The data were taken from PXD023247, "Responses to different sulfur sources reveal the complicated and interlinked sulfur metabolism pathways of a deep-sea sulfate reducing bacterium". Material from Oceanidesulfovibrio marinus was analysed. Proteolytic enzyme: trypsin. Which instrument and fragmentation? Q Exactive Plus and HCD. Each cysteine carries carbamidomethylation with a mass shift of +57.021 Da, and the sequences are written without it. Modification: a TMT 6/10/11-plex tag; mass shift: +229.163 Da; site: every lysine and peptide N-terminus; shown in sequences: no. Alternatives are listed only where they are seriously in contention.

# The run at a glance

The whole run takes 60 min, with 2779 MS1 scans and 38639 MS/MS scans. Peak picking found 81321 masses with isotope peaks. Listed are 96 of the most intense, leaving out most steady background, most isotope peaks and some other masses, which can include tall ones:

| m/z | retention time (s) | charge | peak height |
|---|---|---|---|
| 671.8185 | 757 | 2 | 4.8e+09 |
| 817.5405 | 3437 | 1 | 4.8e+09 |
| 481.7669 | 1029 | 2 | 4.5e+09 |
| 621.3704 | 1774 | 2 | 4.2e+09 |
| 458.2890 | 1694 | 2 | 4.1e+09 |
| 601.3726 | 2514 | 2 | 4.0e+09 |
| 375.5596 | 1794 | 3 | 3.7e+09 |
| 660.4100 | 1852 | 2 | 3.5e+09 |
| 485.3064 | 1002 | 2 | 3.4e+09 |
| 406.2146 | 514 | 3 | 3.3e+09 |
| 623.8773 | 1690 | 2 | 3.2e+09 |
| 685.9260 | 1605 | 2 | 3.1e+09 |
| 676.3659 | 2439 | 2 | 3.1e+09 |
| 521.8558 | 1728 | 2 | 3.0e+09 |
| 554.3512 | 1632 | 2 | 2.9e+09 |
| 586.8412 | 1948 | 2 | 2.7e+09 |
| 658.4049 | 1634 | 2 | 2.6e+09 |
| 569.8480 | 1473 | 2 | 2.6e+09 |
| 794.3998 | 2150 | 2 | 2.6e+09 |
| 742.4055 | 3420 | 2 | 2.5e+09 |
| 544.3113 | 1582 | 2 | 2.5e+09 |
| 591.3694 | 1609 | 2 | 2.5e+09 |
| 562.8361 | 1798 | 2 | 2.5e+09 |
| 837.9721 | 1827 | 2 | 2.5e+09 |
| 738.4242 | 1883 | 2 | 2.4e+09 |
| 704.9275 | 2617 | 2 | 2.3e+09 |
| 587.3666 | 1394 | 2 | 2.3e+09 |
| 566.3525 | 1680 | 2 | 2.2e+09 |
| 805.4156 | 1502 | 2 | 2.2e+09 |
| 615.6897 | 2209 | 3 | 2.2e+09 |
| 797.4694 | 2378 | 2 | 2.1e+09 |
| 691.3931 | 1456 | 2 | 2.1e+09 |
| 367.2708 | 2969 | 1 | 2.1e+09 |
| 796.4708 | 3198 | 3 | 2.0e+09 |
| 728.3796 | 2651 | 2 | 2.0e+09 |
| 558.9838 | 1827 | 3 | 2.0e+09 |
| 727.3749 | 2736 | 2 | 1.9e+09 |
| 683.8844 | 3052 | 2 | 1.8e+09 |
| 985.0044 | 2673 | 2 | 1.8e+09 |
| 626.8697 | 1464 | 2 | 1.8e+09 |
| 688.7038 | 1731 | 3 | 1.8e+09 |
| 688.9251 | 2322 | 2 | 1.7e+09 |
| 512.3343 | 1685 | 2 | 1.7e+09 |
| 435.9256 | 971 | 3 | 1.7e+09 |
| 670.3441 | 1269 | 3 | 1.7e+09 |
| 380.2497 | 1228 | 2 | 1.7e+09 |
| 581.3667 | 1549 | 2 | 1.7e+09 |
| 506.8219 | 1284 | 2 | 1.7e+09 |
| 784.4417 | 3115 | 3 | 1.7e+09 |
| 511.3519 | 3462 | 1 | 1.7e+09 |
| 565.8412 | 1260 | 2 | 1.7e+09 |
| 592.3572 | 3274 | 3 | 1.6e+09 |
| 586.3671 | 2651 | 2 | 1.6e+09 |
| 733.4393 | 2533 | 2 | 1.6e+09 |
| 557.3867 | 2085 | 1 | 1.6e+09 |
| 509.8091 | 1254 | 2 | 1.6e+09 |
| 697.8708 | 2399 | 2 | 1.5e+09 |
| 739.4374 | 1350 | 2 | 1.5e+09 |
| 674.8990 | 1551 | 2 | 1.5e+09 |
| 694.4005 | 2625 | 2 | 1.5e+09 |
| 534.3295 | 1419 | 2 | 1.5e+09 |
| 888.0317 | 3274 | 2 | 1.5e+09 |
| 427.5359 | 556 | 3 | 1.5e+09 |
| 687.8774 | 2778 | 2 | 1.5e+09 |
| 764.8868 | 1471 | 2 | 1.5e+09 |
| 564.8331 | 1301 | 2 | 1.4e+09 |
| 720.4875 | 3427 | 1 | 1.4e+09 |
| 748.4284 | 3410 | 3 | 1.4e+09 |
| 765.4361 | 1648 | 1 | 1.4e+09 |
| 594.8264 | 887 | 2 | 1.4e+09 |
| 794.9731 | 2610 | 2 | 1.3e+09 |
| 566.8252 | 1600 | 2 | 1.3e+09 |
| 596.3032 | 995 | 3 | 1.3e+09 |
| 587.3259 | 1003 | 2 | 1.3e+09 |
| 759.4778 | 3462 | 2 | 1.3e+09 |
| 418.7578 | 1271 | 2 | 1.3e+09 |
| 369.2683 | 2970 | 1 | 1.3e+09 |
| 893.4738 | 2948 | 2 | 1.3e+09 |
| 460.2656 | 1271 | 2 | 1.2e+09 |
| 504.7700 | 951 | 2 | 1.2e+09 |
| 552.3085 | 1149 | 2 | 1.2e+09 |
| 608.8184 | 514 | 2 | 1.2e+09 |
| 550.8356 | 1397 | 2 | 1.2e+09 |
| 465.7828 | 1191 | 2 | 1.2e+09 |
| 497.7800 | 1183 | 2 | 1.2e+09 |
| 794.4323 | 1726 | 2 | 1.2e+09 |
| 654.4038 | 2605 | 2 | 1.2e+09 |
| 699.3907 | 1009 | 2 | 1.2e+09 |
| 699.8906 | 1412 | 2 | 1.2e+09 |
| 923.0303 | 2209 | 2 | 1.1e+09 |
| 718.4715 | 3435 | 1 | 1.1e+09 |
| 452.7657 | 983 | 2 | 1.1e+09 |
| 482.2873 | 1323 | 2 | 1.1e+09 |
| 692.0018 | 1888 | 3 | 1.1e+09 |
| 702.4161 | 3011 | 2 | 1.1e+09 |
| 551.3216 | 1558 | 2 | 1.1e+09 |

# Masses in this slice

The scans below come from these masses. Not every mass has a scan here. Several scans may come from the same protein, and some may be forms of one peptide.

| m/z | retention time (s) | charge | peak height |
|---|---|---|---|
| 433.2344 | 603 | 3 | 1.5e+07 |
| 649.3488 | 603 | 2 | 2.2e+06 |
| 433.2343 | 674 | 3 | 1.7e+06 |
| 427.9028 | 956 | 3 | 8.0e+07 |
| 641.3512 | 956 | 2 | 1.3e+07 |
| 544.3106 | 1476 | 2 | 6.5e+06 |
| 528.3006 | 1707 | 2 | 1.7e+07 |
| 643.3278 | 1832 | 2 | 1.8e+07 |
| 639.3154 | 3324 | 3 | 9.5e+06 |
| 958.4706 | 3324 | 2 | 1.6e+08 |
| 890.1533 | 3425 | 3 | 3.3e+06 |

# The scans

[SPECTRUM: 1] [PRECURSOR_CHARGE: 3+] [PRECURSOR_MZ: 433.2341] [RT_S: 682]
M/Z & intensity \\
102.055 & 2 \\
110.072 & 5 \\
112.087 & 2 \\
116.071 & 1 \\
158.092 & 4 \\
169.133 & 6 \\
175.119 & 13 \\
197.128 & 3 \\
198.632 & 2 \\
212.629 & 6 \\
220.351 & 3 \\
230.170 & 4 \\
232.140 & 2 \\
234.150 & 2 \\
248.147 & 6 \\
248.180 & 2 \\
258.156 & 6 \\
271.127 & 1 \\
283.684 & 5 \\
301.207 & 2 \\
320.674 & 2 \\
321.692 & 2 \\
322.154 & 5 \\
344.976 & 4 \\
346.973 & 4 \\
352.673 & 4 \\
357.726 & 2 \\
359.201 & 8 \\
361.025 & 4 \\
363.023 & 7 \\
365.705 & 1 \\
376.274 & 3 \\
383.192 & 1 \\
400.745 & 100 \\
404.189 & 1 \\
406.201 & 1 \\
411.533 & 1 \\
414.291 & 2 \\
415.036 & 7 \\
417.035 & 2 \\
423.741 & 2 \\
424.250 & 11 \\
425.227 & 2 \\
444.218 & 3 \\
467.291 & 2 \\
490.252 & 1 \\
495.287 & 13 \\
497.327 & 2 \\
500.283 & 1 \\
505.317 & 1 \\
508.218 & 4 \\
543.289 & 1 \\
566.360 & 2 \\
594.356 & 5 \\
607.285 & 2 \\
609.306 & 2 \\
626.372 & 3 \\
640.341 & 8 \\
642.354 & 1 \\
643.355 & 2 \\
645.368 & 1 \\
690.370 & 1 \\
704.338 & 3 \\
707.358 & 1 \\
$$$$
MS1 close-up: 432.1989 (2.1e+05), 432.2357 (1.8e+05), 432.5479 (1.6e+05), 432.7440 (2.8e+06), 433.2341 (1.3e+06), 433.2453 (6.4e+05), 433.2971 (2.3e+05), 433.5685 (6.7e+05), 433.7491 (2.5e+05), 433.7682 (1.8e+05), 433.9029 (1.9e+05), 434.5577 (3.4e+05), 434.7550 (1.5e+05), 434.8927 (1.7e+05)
Identified fragments:
175.119 → y1
322.154 → y2
508.218 → y4
607.285 → y5
704.338 → y6
352.673 → y6^2
424.250 → b2
212.629 → b2^2
495.287 → b3
248.147 → b3^2
594.356 → b4
158.092 → y1-NH3
258.156 → y2-CH4SO
444.218 → y4-CH4SO
543.289 → y5-CH4SO
640.341 → y6-CH4SO
320.674 → y6-CH4SO^2
467.291 → a3
566.360 → a4
383.192 → internal-PVAD
110.072 → imm. H
112.087 → imm. R-NH3
230.170 → intact tag
Possible peptides:
  GHAVPVADM[+15.9949]R [99%]
Protein: Chemotaxis protein CheW (DQK91_14080, A0A6P1ZFH2)

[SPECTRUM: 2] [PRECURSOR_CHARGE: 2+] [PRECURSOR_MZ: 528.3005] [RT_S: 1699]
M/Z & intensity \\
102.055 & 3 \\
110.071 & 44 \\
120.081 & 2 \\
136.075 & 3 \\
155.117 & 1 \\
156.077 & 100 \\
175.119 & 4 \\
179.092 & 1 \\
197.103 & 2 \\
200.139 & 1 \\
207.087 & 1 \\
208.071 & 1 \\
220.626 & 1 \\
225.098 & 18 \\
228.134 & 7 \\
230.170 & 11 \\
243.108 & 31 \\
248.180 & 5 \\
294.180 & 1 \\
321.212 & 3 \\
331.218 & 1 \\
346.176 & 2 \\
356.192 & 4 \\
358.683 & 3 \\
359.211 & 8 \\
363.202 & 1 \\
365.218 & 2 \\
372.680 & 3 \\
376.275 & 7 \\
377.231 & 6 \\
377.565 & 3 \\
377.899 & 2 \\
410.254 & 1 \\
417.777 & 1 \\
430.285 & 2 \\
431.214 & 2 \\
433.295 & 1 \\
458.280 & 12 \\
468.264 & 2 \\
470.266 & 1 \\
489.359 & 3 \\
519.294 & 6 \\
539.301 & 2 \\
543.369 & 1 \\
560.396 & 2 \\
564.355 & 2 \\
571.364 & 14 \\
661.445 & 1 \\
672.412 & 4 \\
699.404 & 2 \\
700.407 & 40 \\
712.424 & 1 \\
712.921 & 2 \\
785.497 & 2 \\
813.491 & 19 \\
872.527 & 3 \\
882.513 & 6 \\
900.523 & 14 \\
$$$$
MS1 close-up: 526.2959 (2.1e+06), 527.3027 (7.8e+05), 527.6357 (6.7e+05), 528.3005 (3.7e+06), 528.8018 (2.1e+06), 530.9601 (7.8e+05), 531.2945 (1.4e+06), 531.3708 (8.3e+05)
Identified fragments:
156.077 → y1
243.108 → y2
356.192 → y3
359.211 → b1
458.280 → b2
571.364 → b3
700.407 → b4
813.491 → b5
900.523 → b6
225.098 → y2-H2O
882.513 → b6-H2O
331.218 → a1
430.285 → a2
543.369 → a3
672.412 → a4
785.497 → a5
872.527 → a6
519.294 → parent-H2O^2
102.055 → imm. E
110.071 → imm. H
230.170 → intact tag
Possible peptides:
  EVLELSH [98%]
Protein: Chemotaxis protein CheW (DQK91_14080, A0A6P1ZFH2)

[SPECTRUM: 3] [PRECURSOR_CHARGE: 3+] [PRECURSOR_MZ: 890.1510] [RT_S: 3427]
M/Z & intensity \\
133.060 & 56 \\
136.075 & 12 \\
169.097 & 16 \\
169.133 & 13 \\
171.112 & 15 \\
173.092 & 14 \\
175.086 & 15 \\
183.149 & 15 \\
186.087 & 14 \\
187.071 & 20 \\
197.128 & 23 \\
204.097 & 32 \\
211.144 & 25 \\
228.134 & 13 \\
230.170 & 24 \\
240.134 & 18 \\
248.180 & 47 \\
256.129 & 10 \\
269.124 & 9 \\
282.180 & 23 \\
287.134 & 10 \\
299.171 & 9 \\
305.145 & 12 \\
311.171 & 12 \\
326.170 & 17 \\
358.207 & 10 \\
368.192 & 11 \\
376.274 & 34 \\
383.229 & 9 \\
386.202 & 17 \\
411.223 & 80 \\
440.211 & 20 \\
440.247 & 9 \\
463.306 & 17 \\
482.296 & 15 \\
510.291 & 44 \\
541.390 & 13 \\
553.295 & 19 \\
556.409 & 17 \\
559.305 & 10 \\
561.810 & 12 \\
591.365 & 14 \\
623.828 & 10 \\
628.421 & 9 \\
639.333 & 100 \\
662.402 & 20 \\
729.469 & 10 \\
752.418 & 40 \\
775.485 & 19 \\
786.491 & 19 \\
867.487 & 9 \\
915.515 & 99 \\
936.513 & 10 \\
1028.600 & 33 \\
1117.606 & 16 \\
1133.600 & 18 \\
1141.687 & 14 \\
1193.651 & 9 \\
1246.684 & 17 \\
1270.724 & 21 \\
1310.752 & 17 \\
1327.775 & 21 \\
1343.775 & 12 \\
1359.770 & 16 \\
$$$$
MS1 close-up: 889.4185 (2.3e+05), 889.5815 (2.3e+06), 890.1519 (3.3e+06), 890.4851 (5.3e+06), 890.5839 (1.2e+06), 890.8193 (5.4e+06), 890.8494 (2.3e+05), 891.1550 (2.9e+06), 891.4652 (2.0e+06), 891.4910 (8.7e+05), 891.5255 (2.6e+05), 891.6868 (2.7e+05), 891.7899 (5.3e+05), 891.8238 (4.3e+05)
Identified fragments: no assignments
Possible peptides: no peptide assigned

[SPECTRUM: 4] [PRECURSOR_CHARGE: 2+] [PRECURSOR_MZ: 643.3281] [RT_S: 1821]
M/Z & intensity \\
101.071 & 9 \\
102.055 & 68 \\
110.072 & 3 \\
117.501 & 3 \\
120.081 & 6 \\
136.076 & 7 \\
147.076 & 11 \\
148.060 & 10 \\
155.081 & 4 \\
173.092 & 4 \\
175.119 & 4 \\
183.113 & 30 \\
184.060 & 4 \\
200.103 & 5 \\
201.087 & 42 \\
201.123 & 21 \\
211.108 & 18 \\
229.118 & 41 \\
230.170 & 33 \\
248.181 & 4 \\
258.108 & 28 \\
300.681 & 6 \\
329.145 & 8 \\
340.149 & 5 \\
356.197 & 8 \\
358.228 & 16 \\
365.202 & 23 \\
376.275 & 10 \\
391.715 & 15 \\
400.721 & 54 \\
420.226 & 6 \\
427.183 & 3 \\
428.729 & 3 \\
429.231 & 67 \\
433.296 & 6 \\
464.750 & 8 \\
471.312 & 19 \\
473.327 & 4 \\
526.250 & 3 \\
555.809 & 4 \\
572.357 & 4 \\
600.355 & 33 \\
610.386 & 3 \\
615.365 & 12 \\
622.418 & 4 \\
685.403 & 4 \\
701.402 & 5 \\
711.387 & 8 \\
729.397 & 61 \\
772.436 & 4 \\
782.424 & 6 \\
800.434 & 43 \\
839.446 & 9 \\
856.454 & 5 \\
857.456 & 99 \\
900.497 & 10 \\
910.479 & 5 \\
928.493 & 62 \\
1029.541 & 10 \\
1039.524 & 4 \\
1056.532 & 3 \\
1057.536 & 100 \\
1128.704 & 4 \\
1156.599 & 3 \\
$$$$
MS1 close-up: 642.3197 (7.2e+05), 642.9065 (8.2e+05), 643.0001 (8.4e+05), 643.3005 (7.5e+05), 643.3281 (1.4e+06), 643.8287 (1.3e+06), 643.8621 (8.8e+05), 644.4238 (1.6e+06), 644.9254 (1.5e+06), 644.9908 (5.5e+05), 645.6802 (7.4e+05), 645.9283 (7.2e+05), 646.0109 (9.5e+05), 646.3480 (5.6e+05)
Identified fragments: no assignments
Possible peptides: no reliable match

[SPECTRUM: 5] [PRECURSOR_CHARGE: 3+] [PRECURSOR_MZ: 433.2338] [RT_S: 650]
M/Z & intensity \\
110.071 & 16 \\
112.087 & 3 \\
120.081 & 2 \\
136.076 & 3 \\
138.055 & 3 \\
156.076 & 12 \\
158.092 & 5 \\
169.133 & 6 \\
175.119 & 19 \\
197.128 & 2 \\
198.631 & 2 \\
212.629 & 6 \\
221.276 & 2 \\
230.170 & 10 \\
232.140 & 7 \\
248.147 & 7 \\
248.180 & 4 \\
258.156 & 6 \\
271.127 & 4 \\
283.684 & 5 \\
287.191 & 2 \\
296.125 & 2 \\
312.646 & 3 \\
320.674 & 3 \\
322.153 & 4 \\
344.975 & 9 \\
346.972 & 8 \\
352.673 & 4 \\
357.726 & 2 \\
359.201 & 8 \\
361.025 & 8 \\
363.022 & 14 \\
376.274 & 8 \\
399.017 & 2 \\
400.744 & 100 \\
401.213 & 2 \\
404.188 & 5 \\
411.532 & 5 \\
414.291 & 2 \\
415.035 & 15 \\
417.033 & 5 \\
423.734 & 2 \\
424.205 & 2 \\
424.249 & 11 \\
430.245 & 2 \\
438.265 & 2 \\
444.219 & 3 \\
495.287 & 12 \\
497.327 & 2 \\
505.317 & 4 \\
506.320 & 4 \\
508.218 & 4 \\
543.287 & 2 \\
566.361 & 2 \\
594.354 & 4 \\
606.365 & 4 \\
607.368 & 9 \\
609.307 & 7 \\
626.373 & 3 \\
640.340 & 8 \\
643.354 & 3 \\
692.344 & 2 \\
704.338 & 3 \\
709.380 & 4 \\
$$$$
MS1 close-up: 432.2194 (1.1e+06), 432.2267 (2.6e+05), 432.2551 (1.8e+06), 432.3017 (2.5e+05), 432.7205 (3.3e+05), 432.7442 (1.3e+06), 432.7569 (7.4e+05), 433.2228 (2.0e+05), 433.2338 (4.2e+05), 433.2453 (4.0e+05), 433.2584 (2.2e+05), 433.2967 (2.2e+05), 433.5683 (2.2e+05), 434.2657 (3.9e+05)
The same precursor as scan 1. The peaks in common include that scan's b3, b3^2, b4, y1, y2, y4, y6 and y6^2.
Identified fragments:
175.119 → y1
322.153 → y2
508.218 → y4
704.338 → y6
352.673 → y6^2
287.191 → b1
424.249 → b2
212.629 → b2^2
495.287 → b3
248.147 → b3^2
594.354 → b4
158.092 → y1-NH3
258.156 → y2-CH4SO
444.219 → y4-CH4SO
543.287 → y5-CH4SO
640.340 → y6-CH4SO
320.674 → y6-CH4SO^2
566.361 → a4
110.071 → imm. H
112.087 → imm. R-NH3
230.170 → intact tag
Possible peptides:
  GHAVPVADM[+15.9949]R [99%]
Protein: Chemotaxis protein CheW (DQK91_14080, A0A6P1ZFH2)

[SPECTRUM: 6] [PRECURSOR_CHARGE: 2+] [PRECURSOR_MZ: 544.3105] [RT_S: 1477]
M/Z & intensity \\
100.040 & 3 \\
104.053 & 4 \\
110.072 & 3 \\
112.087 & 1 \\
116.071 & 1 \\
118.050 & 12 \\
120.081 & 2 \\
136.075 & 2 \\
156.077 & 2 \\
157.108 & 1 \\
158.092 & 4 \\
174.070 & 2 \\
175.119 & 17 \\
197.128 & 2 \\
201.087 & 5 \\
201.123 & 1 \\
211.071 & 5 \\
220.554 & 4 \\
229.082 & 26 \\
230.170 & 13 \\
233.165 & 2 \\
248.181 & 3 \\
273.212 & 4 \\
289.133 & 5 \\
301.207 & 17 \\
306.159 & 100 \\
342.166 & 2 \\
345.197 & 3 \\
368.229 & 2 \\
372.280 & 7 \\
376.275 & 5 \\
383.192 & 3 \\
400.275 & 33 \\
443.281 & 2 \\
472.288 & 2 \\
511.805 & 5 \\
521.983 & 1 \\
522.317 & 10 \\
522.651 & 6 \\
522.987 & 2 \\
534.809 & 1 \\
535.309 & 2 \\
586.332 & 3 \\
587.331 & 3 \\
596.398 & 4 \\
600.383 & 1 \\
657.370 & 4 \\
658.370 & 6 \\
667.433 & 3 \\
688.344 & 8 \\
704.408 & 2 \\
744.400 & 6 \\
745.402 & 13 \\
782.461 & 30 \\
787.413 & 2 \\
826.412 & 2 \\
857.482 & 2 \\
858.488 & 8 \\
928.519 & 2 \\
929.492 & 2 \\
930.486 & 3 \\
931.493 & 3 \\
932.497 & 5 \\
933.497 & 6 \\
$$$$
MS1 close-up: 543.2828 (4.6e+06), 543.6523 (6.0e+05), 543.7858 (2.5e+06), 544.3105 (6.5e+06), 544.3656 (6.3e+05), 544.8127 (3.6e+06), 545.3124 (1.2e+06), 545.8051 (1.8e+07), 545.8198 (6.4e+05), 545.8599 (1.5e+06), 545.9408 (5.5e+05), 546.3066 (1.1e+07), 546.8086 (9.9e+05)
Identified fragments:
175.119 → y1
306.159 → y2
688.344 → y6
787.413 → y7
301.207 → b1
400.275 → b2
596.398 → b4
667.433 → b5
782.461 → b6
157.108 → y1-H2O
158.092 → y1-NH3
289.133 → y2-NH3
273.212 → a1
372.280 → a2
535.309 → parent-H2O^2
197.128 → internal-VP
383.192 → internal-PVAD
104.053 → imm. M
112.087 → imm. R-NH3
230.170 → intact tag
Possible peptides:
  AVPVADMR [99%]
Protein: Chemotaxis protein CheW (DQK91_14080, A0A6P1ZFH2)

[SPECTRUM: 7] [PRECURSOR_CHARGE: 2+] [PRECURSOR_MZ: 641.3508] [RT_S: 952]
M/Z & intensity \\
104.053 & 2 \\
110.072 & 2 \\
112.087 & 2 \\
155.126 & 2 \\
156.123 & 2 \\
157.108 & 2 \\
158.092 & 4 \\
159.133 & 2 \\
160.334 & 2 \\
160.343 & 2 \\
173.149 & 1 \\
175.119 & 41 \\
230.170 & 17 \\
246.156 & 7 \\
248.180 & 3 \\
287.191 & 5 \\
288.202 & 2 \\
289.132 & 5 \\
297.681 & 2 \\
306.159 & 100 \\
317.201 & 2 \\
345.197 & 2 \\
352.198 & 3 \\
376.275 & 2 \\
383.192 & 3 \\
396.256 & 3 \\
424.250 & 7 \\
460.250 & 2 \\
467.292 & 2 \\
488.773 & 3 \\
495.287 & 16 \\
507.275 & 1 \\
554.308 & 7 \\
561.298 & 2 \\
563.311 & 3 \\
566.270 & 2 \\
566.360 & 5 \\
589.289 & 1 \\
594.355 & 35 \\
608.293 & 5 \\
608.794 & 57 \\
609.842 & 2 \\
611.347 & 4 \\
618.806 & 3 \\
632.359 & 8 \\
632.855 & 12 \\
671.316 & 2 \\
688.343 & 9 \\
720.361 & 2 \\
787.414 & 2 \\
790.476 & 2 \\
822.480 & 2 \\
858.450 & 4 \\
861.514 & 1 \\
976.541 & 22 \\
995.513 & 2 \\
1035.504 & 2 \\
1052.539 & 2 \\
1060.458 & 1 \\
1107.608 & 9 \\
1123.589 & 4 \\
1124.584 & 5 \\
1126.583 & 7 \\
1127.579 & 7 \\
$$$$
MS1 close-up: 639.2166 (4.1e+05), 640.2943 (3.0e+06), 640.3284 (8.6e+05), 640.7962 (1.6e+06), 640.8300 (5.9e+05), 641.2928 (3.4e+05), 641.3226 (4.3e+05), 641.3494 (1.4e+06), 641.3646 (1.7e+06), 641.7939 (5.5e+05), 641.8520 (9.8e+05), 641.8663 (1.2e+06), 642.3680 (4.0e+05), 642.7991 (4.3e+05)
Relative to scan 5, this peptide measures about 15.99 Da lighter. The peaks in common include that scan's b1, b2, b3, b4 and y1. Moved by the same mass: scan 5's y2 to 306.159, y6 to 688.343.
Identified fragments:
175.119 → y1
306.159 → y2
688.343 → y6
787.414 → y7
858.450 → y8
995.513 → y9
287.191 → b1
424.250 → b2
495.287 → b3
594.355 → b4
790.476 → b6
861.514 → b7
976.541 → b8
488.773 → b8^2
157.108 → y1-H2O
158.092 → y1-NH3
289.132 → y2-NH3
671.316 → y6-NH3
396.256 → a2
467.292 → a3
566.360 → a4
383.192 → internal-PVAD
104.053 → imm. M
110.072 → imm. H
112.087 → imm. R-NH3
230.170 → intact tag
Possible peptides:
  GHAVPVADMR [99%]
Protein: Chemotaxis protein CheW (DQK91_14080, A0A6P1ZFH2)

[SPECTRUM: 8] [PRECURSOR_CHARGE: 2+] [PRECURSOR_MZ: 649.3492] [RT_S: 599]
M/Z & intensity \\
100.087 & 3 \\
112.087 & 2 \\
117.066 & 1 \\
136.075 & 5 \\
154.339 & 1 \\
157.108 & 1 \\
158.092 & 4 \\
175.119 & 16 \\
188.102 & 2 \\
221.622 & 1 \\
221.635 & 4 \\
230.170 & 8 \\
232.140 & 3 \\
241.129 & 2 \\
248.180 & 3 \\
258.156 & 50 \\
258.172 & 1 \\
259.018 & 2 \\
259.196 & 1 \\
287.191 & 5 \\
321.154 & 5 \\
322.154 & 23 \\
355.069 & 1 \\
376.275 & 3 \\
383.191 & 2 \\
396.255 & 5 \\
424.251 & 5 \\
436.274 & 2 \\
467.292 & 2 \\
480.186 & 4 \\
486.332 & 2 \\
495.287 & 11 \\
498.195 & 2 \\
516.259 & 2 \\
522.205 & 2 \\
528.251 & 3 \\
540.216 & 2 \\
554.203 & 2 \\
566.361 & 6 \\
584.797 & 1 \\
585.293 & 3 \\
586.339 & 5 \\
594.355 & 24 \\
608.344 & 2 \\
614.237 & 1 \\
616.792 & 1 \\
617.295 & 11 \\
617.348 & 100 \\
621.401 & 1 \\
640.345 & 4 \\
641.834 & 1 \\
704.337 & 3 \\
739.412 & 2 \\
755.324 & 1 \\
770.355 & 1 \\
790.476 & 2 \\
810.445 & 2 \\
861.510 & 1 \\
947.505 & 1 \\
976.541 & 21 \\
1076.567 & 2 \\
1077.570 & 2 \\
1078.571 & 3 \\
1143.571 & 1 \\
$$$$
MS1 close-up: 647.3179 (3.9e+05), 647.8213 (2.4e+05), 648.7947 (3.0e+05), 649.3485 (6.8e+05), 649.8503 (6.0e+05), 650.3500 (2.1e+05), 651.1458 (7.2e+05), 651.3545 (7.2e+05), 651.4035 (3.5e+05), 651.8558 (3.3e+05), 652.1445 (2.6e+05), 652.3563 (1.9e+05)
The same neutral mass as scan 1, at another charge. Recurring here: scan 1's b2, b3, b4, y1, y2 and y6.
Identified fragments:
175.119 → y1
322.154 → y2
704.337 → y6
287.191 → b1
424.251 → b2
495.287 → b3
594.355 → b4
790.476 → b6
861.510 → b7
976.541 → b8
157.108 → y1-H2O
158.092 → y1-NH3
258.156 → y2-CH4SO
739.412 → y7-CH4SO
810.445 → y8-CH4SO
947.505 → y9-CH4SO
259.196 → a1
396.255 → a2
467.292 → a3
566.361 → a4
617.348 → parent-CH4SO^2
640.345 → parent-H2O^2
383.191 → internal-PVAD
112.087 → imm. R-NH3
230.170 → intact tag
Possible peptides:
  GHAVPVADM[+15.9949]R [99%]
Protein: Chemotaxis protein CheW (DQK91_14080, A0A6P1ZFH2)

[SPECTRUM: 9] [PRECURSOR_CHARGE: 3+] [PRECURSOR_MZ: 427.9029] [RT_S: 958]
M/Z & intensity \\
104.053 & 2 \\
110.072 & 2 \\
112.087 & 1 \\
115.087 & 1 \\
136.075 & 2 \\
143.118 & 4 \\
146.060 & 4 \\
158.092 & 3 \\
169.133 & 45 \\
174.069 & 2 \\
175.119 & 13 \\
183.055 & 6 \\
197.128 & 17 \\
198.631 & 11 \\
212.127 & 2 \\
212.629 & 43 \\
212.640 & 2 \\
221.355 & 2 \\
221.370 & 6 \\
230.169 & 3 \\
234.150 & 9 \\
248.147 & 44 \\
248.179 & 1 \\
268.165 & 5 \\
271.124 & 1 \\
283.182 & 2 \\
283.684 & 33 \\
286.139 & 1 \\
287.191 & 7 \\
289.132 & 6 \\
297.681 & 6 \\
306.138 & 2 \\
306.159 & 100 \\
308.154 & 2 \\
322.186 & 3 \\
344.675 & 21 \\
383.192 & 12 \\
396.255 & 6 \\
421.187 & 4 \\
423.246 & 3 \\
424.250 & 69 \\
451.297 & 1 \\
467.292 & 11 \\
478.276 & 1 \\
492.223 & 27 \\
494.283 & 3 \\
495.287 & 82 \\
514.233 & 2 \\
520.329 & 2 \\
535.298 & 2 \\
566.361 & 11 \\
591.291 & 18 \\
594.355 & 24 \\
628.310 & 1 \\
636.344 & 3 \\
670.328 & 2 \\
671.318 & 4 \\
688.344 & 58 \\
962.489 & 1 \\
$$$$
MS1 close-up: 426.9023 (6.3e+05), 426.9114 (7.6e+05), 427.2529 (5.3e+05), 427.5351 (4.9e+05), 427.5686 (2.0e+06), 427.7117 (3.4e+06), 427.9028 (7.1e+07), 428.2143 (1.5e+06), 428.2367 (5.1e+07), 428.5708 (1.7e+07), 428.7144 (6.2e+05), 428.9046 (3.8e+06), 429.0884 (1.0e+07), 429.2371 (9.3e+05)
Same neutral mass as scan 7, at another charge and at about the same time. Shared peaks include scan 7's b1, b2, b3, b4, y1, y2 and y6.
Identified fragments:
175.119 → y1
306.159 → y2
421.187 → y3
492.223 → y4
591.291 → y5
688.344 → y6
344.675 → y6^2
287.191 → b1
424.250 → b2
212.629 → b2^2
495.287 → b3
248.147 → b3^2
594.355 → b4
297.681 → b4^2
158.092 → y1-NH3
289.132 → y2-NH3
670.328 → y6-H2O
671.318 → y6-NH3
396.255 → a2
467.292 → a3
566.361 → a4
169.133 → internal-VP-CO
197.128 → internal-VP
268.165 → internal-AVP
286.139 → internal-VAD
383.192 → internal-PVAD
514.233 → internal-PVADM
104.053 → imm. M
110.072 → imm. H
112.087 → imm. R-NH3
230.169 → intact tag
Possible peptides:
  GHAVPVADMR [99%]
Protein: Chemotaxis protein CheW (DQK91_14080, A0A6P1ZFH2)

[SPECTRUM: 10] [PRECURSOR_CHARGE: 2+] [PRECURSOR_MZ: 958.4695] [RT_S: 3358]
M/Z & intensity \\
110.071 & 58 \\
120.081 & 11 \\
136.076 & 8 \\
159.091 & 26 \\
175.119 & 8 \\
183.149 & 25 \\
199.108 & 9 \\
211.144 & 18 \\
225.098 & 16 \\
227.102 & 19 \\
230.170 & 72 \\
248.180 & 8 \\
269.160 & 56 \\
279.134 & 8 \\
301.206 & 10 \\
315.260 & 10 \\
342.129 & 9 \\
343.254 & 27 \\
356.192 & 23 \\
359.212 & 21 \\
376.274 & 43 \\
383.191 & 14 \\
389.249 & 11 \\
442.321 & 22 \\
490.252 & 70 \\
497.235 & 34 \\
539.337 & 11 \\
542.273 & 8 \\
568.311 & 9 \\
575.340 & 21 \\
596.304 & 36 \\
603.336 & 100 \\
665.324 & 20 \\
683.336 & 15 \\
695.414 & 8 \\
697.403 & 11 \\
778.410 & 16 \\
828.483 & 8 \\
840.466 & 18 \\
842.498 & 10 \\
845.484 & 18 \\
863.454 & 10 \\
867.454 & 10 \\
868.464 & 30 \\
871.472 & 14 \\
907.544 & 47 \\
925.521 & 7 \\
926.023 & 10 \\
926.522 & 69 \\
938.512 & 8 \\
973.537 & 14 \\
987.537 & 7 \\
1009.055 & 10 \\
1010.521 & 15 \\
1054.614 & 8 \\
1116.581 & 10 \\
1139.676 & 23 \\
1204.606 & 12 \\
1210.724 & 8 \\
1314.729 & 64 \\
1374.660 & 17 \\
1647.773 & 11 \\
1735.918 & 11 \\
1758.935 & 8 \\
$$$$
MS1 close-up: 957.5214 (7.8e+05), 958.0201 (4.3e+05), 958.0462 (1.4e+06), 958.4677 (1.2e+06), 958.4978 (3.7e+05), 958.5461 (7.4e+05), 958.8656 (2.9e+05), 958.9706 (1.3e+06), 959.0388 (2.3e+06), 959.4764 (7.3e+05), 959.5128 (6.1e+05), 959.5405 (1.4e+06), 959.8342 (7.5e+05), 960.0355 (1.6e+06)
Identified fragments:
269.160 → y2
356.192 → y3
542.273 → y4
343.254 → b1
442.321 → b2
840.466 → b6
987.537 → b7
1116.581 → b8
1374.660 → b10
1647.773 → b12
315.260 → a1
342.129 → internal-PED
383.191 → internal-VGPE
110.071 → imm. H
120.081 → imm. F
159.091 → imm. W
230.170 → intact tag
Possible peptides:
  IVGPEDFEEEWSHL [99%]
Protein: Acetoin utilization protein (DQK91_17245, A0A6P1ZGC8)
Likely interfering peptide: EMIPYFPLGTYK, 2+, precursor 959.04. Ions: y1 376.274, b2 490.252, y2 539.337, b3 603.336, y4 697.403, b5 863.454, y6 907.544, b6 1010.521, y7 1054.614, y9 1314.729

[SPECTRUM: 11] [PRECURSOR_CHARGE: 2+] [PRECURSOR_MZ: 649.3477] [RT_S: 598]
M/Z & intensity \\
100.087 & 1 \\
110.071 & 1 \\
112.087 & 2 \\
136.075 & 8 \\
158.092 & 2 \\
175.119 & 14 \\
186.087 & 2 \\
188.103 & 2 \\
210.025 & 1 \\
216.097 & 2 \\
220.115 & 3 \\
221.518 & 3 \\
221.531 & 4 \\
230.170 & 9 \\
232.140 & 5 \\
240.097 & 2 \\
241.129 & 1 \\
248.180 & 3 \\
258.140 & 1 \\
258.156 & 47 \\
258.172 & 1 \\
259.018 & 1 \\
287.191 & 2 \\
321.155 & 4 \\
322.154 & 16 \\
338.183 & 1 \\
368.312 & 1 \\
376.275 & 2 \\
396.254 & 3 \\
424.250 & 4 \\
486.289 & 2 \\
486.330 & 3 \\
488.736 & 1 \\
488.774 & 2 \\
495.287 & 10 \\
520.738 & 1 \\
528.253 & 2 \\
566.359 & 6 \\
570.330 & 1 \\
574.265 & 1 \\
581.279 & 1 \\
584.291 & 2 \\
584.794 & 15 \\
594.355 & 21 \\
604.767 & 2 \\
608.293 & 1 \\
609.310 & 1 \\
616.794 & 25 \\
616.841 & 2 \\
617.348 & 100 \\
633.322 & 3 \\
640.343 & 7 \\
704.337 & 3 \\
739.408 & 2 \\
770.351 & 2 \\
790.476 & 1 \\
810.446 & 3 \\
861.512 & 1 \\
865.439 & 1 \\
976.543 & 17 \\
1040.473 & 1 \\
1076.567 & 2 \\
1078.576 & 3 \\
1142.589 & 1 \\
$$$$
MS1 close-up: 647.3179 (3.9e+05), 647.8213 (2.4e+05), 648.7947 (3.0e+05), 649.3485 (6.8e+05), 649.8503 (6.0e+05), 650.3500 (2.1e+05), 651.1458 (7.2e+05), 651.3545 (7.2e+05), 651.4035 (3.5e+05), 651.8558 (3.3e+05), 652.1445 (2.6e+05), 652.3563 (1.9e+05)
The same neutral mass as scan 1, in a different charge state. The peaks in common include that scan's b2, b3, b4, y1, y2 and y6.
Identified fragments:
175.119 → y1
322.154 → y2
704.337 → y6
287.191 → b1
424.250 → b2
495.287 → b3
594.355 → b4
790.476 → b6
861.512 → b7
976.543 → b8
488.774 → b8^2
158.092 → y1-NH3
258.156 → y2-CH4SO
739.408 → y7-CH4SO
810.446 → y8-CH4SO
396.254 → a2
566.359 → a4
617.348 → parent-CH4SO^2
640.343 → parent-H2O^2
110.071 → imm. H
112.087 → imm. R-NH3
230.170 → intact tag
Possible peptides:
  GHAVPVADM[+15.9949]R [99%]
Protein: Chemotaxis protein CheW (DQK91_14080, A0A6P1ZFH2)

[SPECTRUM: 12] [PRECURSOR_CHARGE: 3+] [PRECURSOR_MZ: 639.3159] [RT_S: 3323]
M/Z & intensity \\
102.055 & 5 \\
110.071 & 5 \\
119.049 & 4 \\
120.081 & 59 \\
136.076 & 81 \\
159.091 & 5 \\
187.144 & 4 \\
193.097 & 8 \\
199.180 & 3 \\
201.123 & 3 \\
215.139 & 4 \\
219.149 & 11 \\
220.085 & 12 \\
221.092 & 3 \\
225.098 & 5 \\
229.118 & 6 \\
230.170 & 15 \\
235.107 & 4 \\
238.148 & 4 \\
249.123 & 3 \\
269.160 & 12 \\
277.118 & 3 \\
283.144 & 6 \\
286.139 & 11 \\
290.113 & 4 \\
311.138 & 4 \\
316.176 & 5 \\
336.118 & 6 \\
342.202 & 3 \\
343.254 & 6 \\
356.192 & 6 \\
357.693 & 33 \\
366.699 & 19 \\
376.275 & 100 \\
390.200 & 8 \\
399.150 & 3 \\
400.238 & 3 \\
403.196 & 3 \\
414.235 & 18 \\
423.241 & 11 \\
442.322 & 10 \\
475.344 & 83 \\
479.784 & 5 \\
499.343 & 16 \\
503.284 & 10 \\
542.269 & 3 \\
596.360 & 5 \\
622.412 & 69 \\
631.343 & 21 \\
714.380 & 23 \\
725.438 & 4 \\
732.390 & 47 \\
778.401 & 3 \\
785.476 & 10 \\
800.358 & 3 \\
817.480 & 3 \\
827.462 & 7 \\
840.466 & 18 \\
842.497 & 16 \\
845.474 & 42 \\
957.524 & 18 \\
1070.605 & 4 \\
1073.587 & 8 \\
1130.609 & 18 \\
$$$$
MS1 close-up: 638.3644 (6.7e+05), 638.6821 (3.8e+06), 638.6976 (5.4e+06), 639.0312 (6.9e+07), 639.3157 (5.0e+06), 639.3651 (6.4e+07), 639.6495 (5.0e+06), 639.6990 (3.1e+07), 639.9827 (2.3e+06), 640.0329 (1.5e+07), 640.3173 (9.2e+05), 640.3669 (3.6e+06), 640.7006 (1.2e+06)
The same neutral mass as scan 10, at another charge. The peaks in common include that scan's b1, b2, b6, y2, y3 and y4.
Identified fragments:
269.160 → y2
356.192 → y3
542.269 → y4
800.358 → y6
343.254 → b1
442.322 → b2
499.343 → b3
725.438 → b5
840.466 → b6
102.055 → imm. E
110.071 → imm. H
120.081 → imm. F
159.091 → imm. W
230.170 → intact tag
Possible peptides:
  IVGPEDFEEEWSHL [99%]
Protein: Acetoin utilization protein (DQK91_17245, A0A6P1ZGC8)
Likely interfering peptide: CIQTLIDGYFVK, 3+, precursor 639.03. Ions: y1 376.275, y2 475.344, b2 503.284, y3 622.412, b3 631.343, b4 732.390, y4 785.476, y5 842.497, b5 845.474, y6 957.524, y7 1070.605, b7 1073.587, b8 1130.609

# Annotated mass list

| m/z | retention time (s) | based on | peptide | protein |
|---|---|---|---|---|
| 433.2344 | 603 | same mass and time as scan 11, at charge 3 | GHAVPVADM[+15.9949]R | Chemotaxis protein CheW (A0A6P1ZFH2) |
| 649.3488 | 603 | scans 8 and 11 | GHAVPVADM[+15.9949]R | Chemotaxis protein CheW (A0A6P1ZFH2) |
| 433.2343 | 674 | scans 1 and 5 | GHAVPVADM[+15.9949]R | Chemotaxis protein CheW (A0A6P1ZFH2) |
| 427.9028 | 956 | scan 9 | GHAVPVADMR | Chemotaxis protein CheW (A0A6P1ZFH2) |
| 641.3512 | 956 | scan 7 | GHAVPVADMR | Chemotaxis protein CheW (A0A6P1ZFH2) |
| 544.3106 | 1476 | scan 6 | AVPVADMR | Chemotaxis protein CheW (A0A6P1ZFH2) |
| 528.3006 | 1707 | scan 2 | EVLELSH | Chemotaxis protein CheW (A0A6P1ZFH2) |
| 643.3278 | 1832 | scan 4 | unknown | - |
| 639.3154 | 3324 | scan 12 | IVGPEDFEEEWSHL | Acetoin utilization protein (A0A6P1ZGC8) |
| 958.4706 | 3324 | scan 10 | IVGPEDFEEEWSHL | Acetoin utilization protein (A0A6P1ZGC8) |
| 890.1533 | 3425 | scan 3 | unknown | - |

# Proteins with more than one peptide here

- Scans 1, 2, 5, 6, 7, 8, 9 and 11: 3 peptides of Chemotaxis protein CheW (DQK91_14080, A0A6P1ZFH2). These scans cover residues 28-34 and 53-62 of its 169 residues.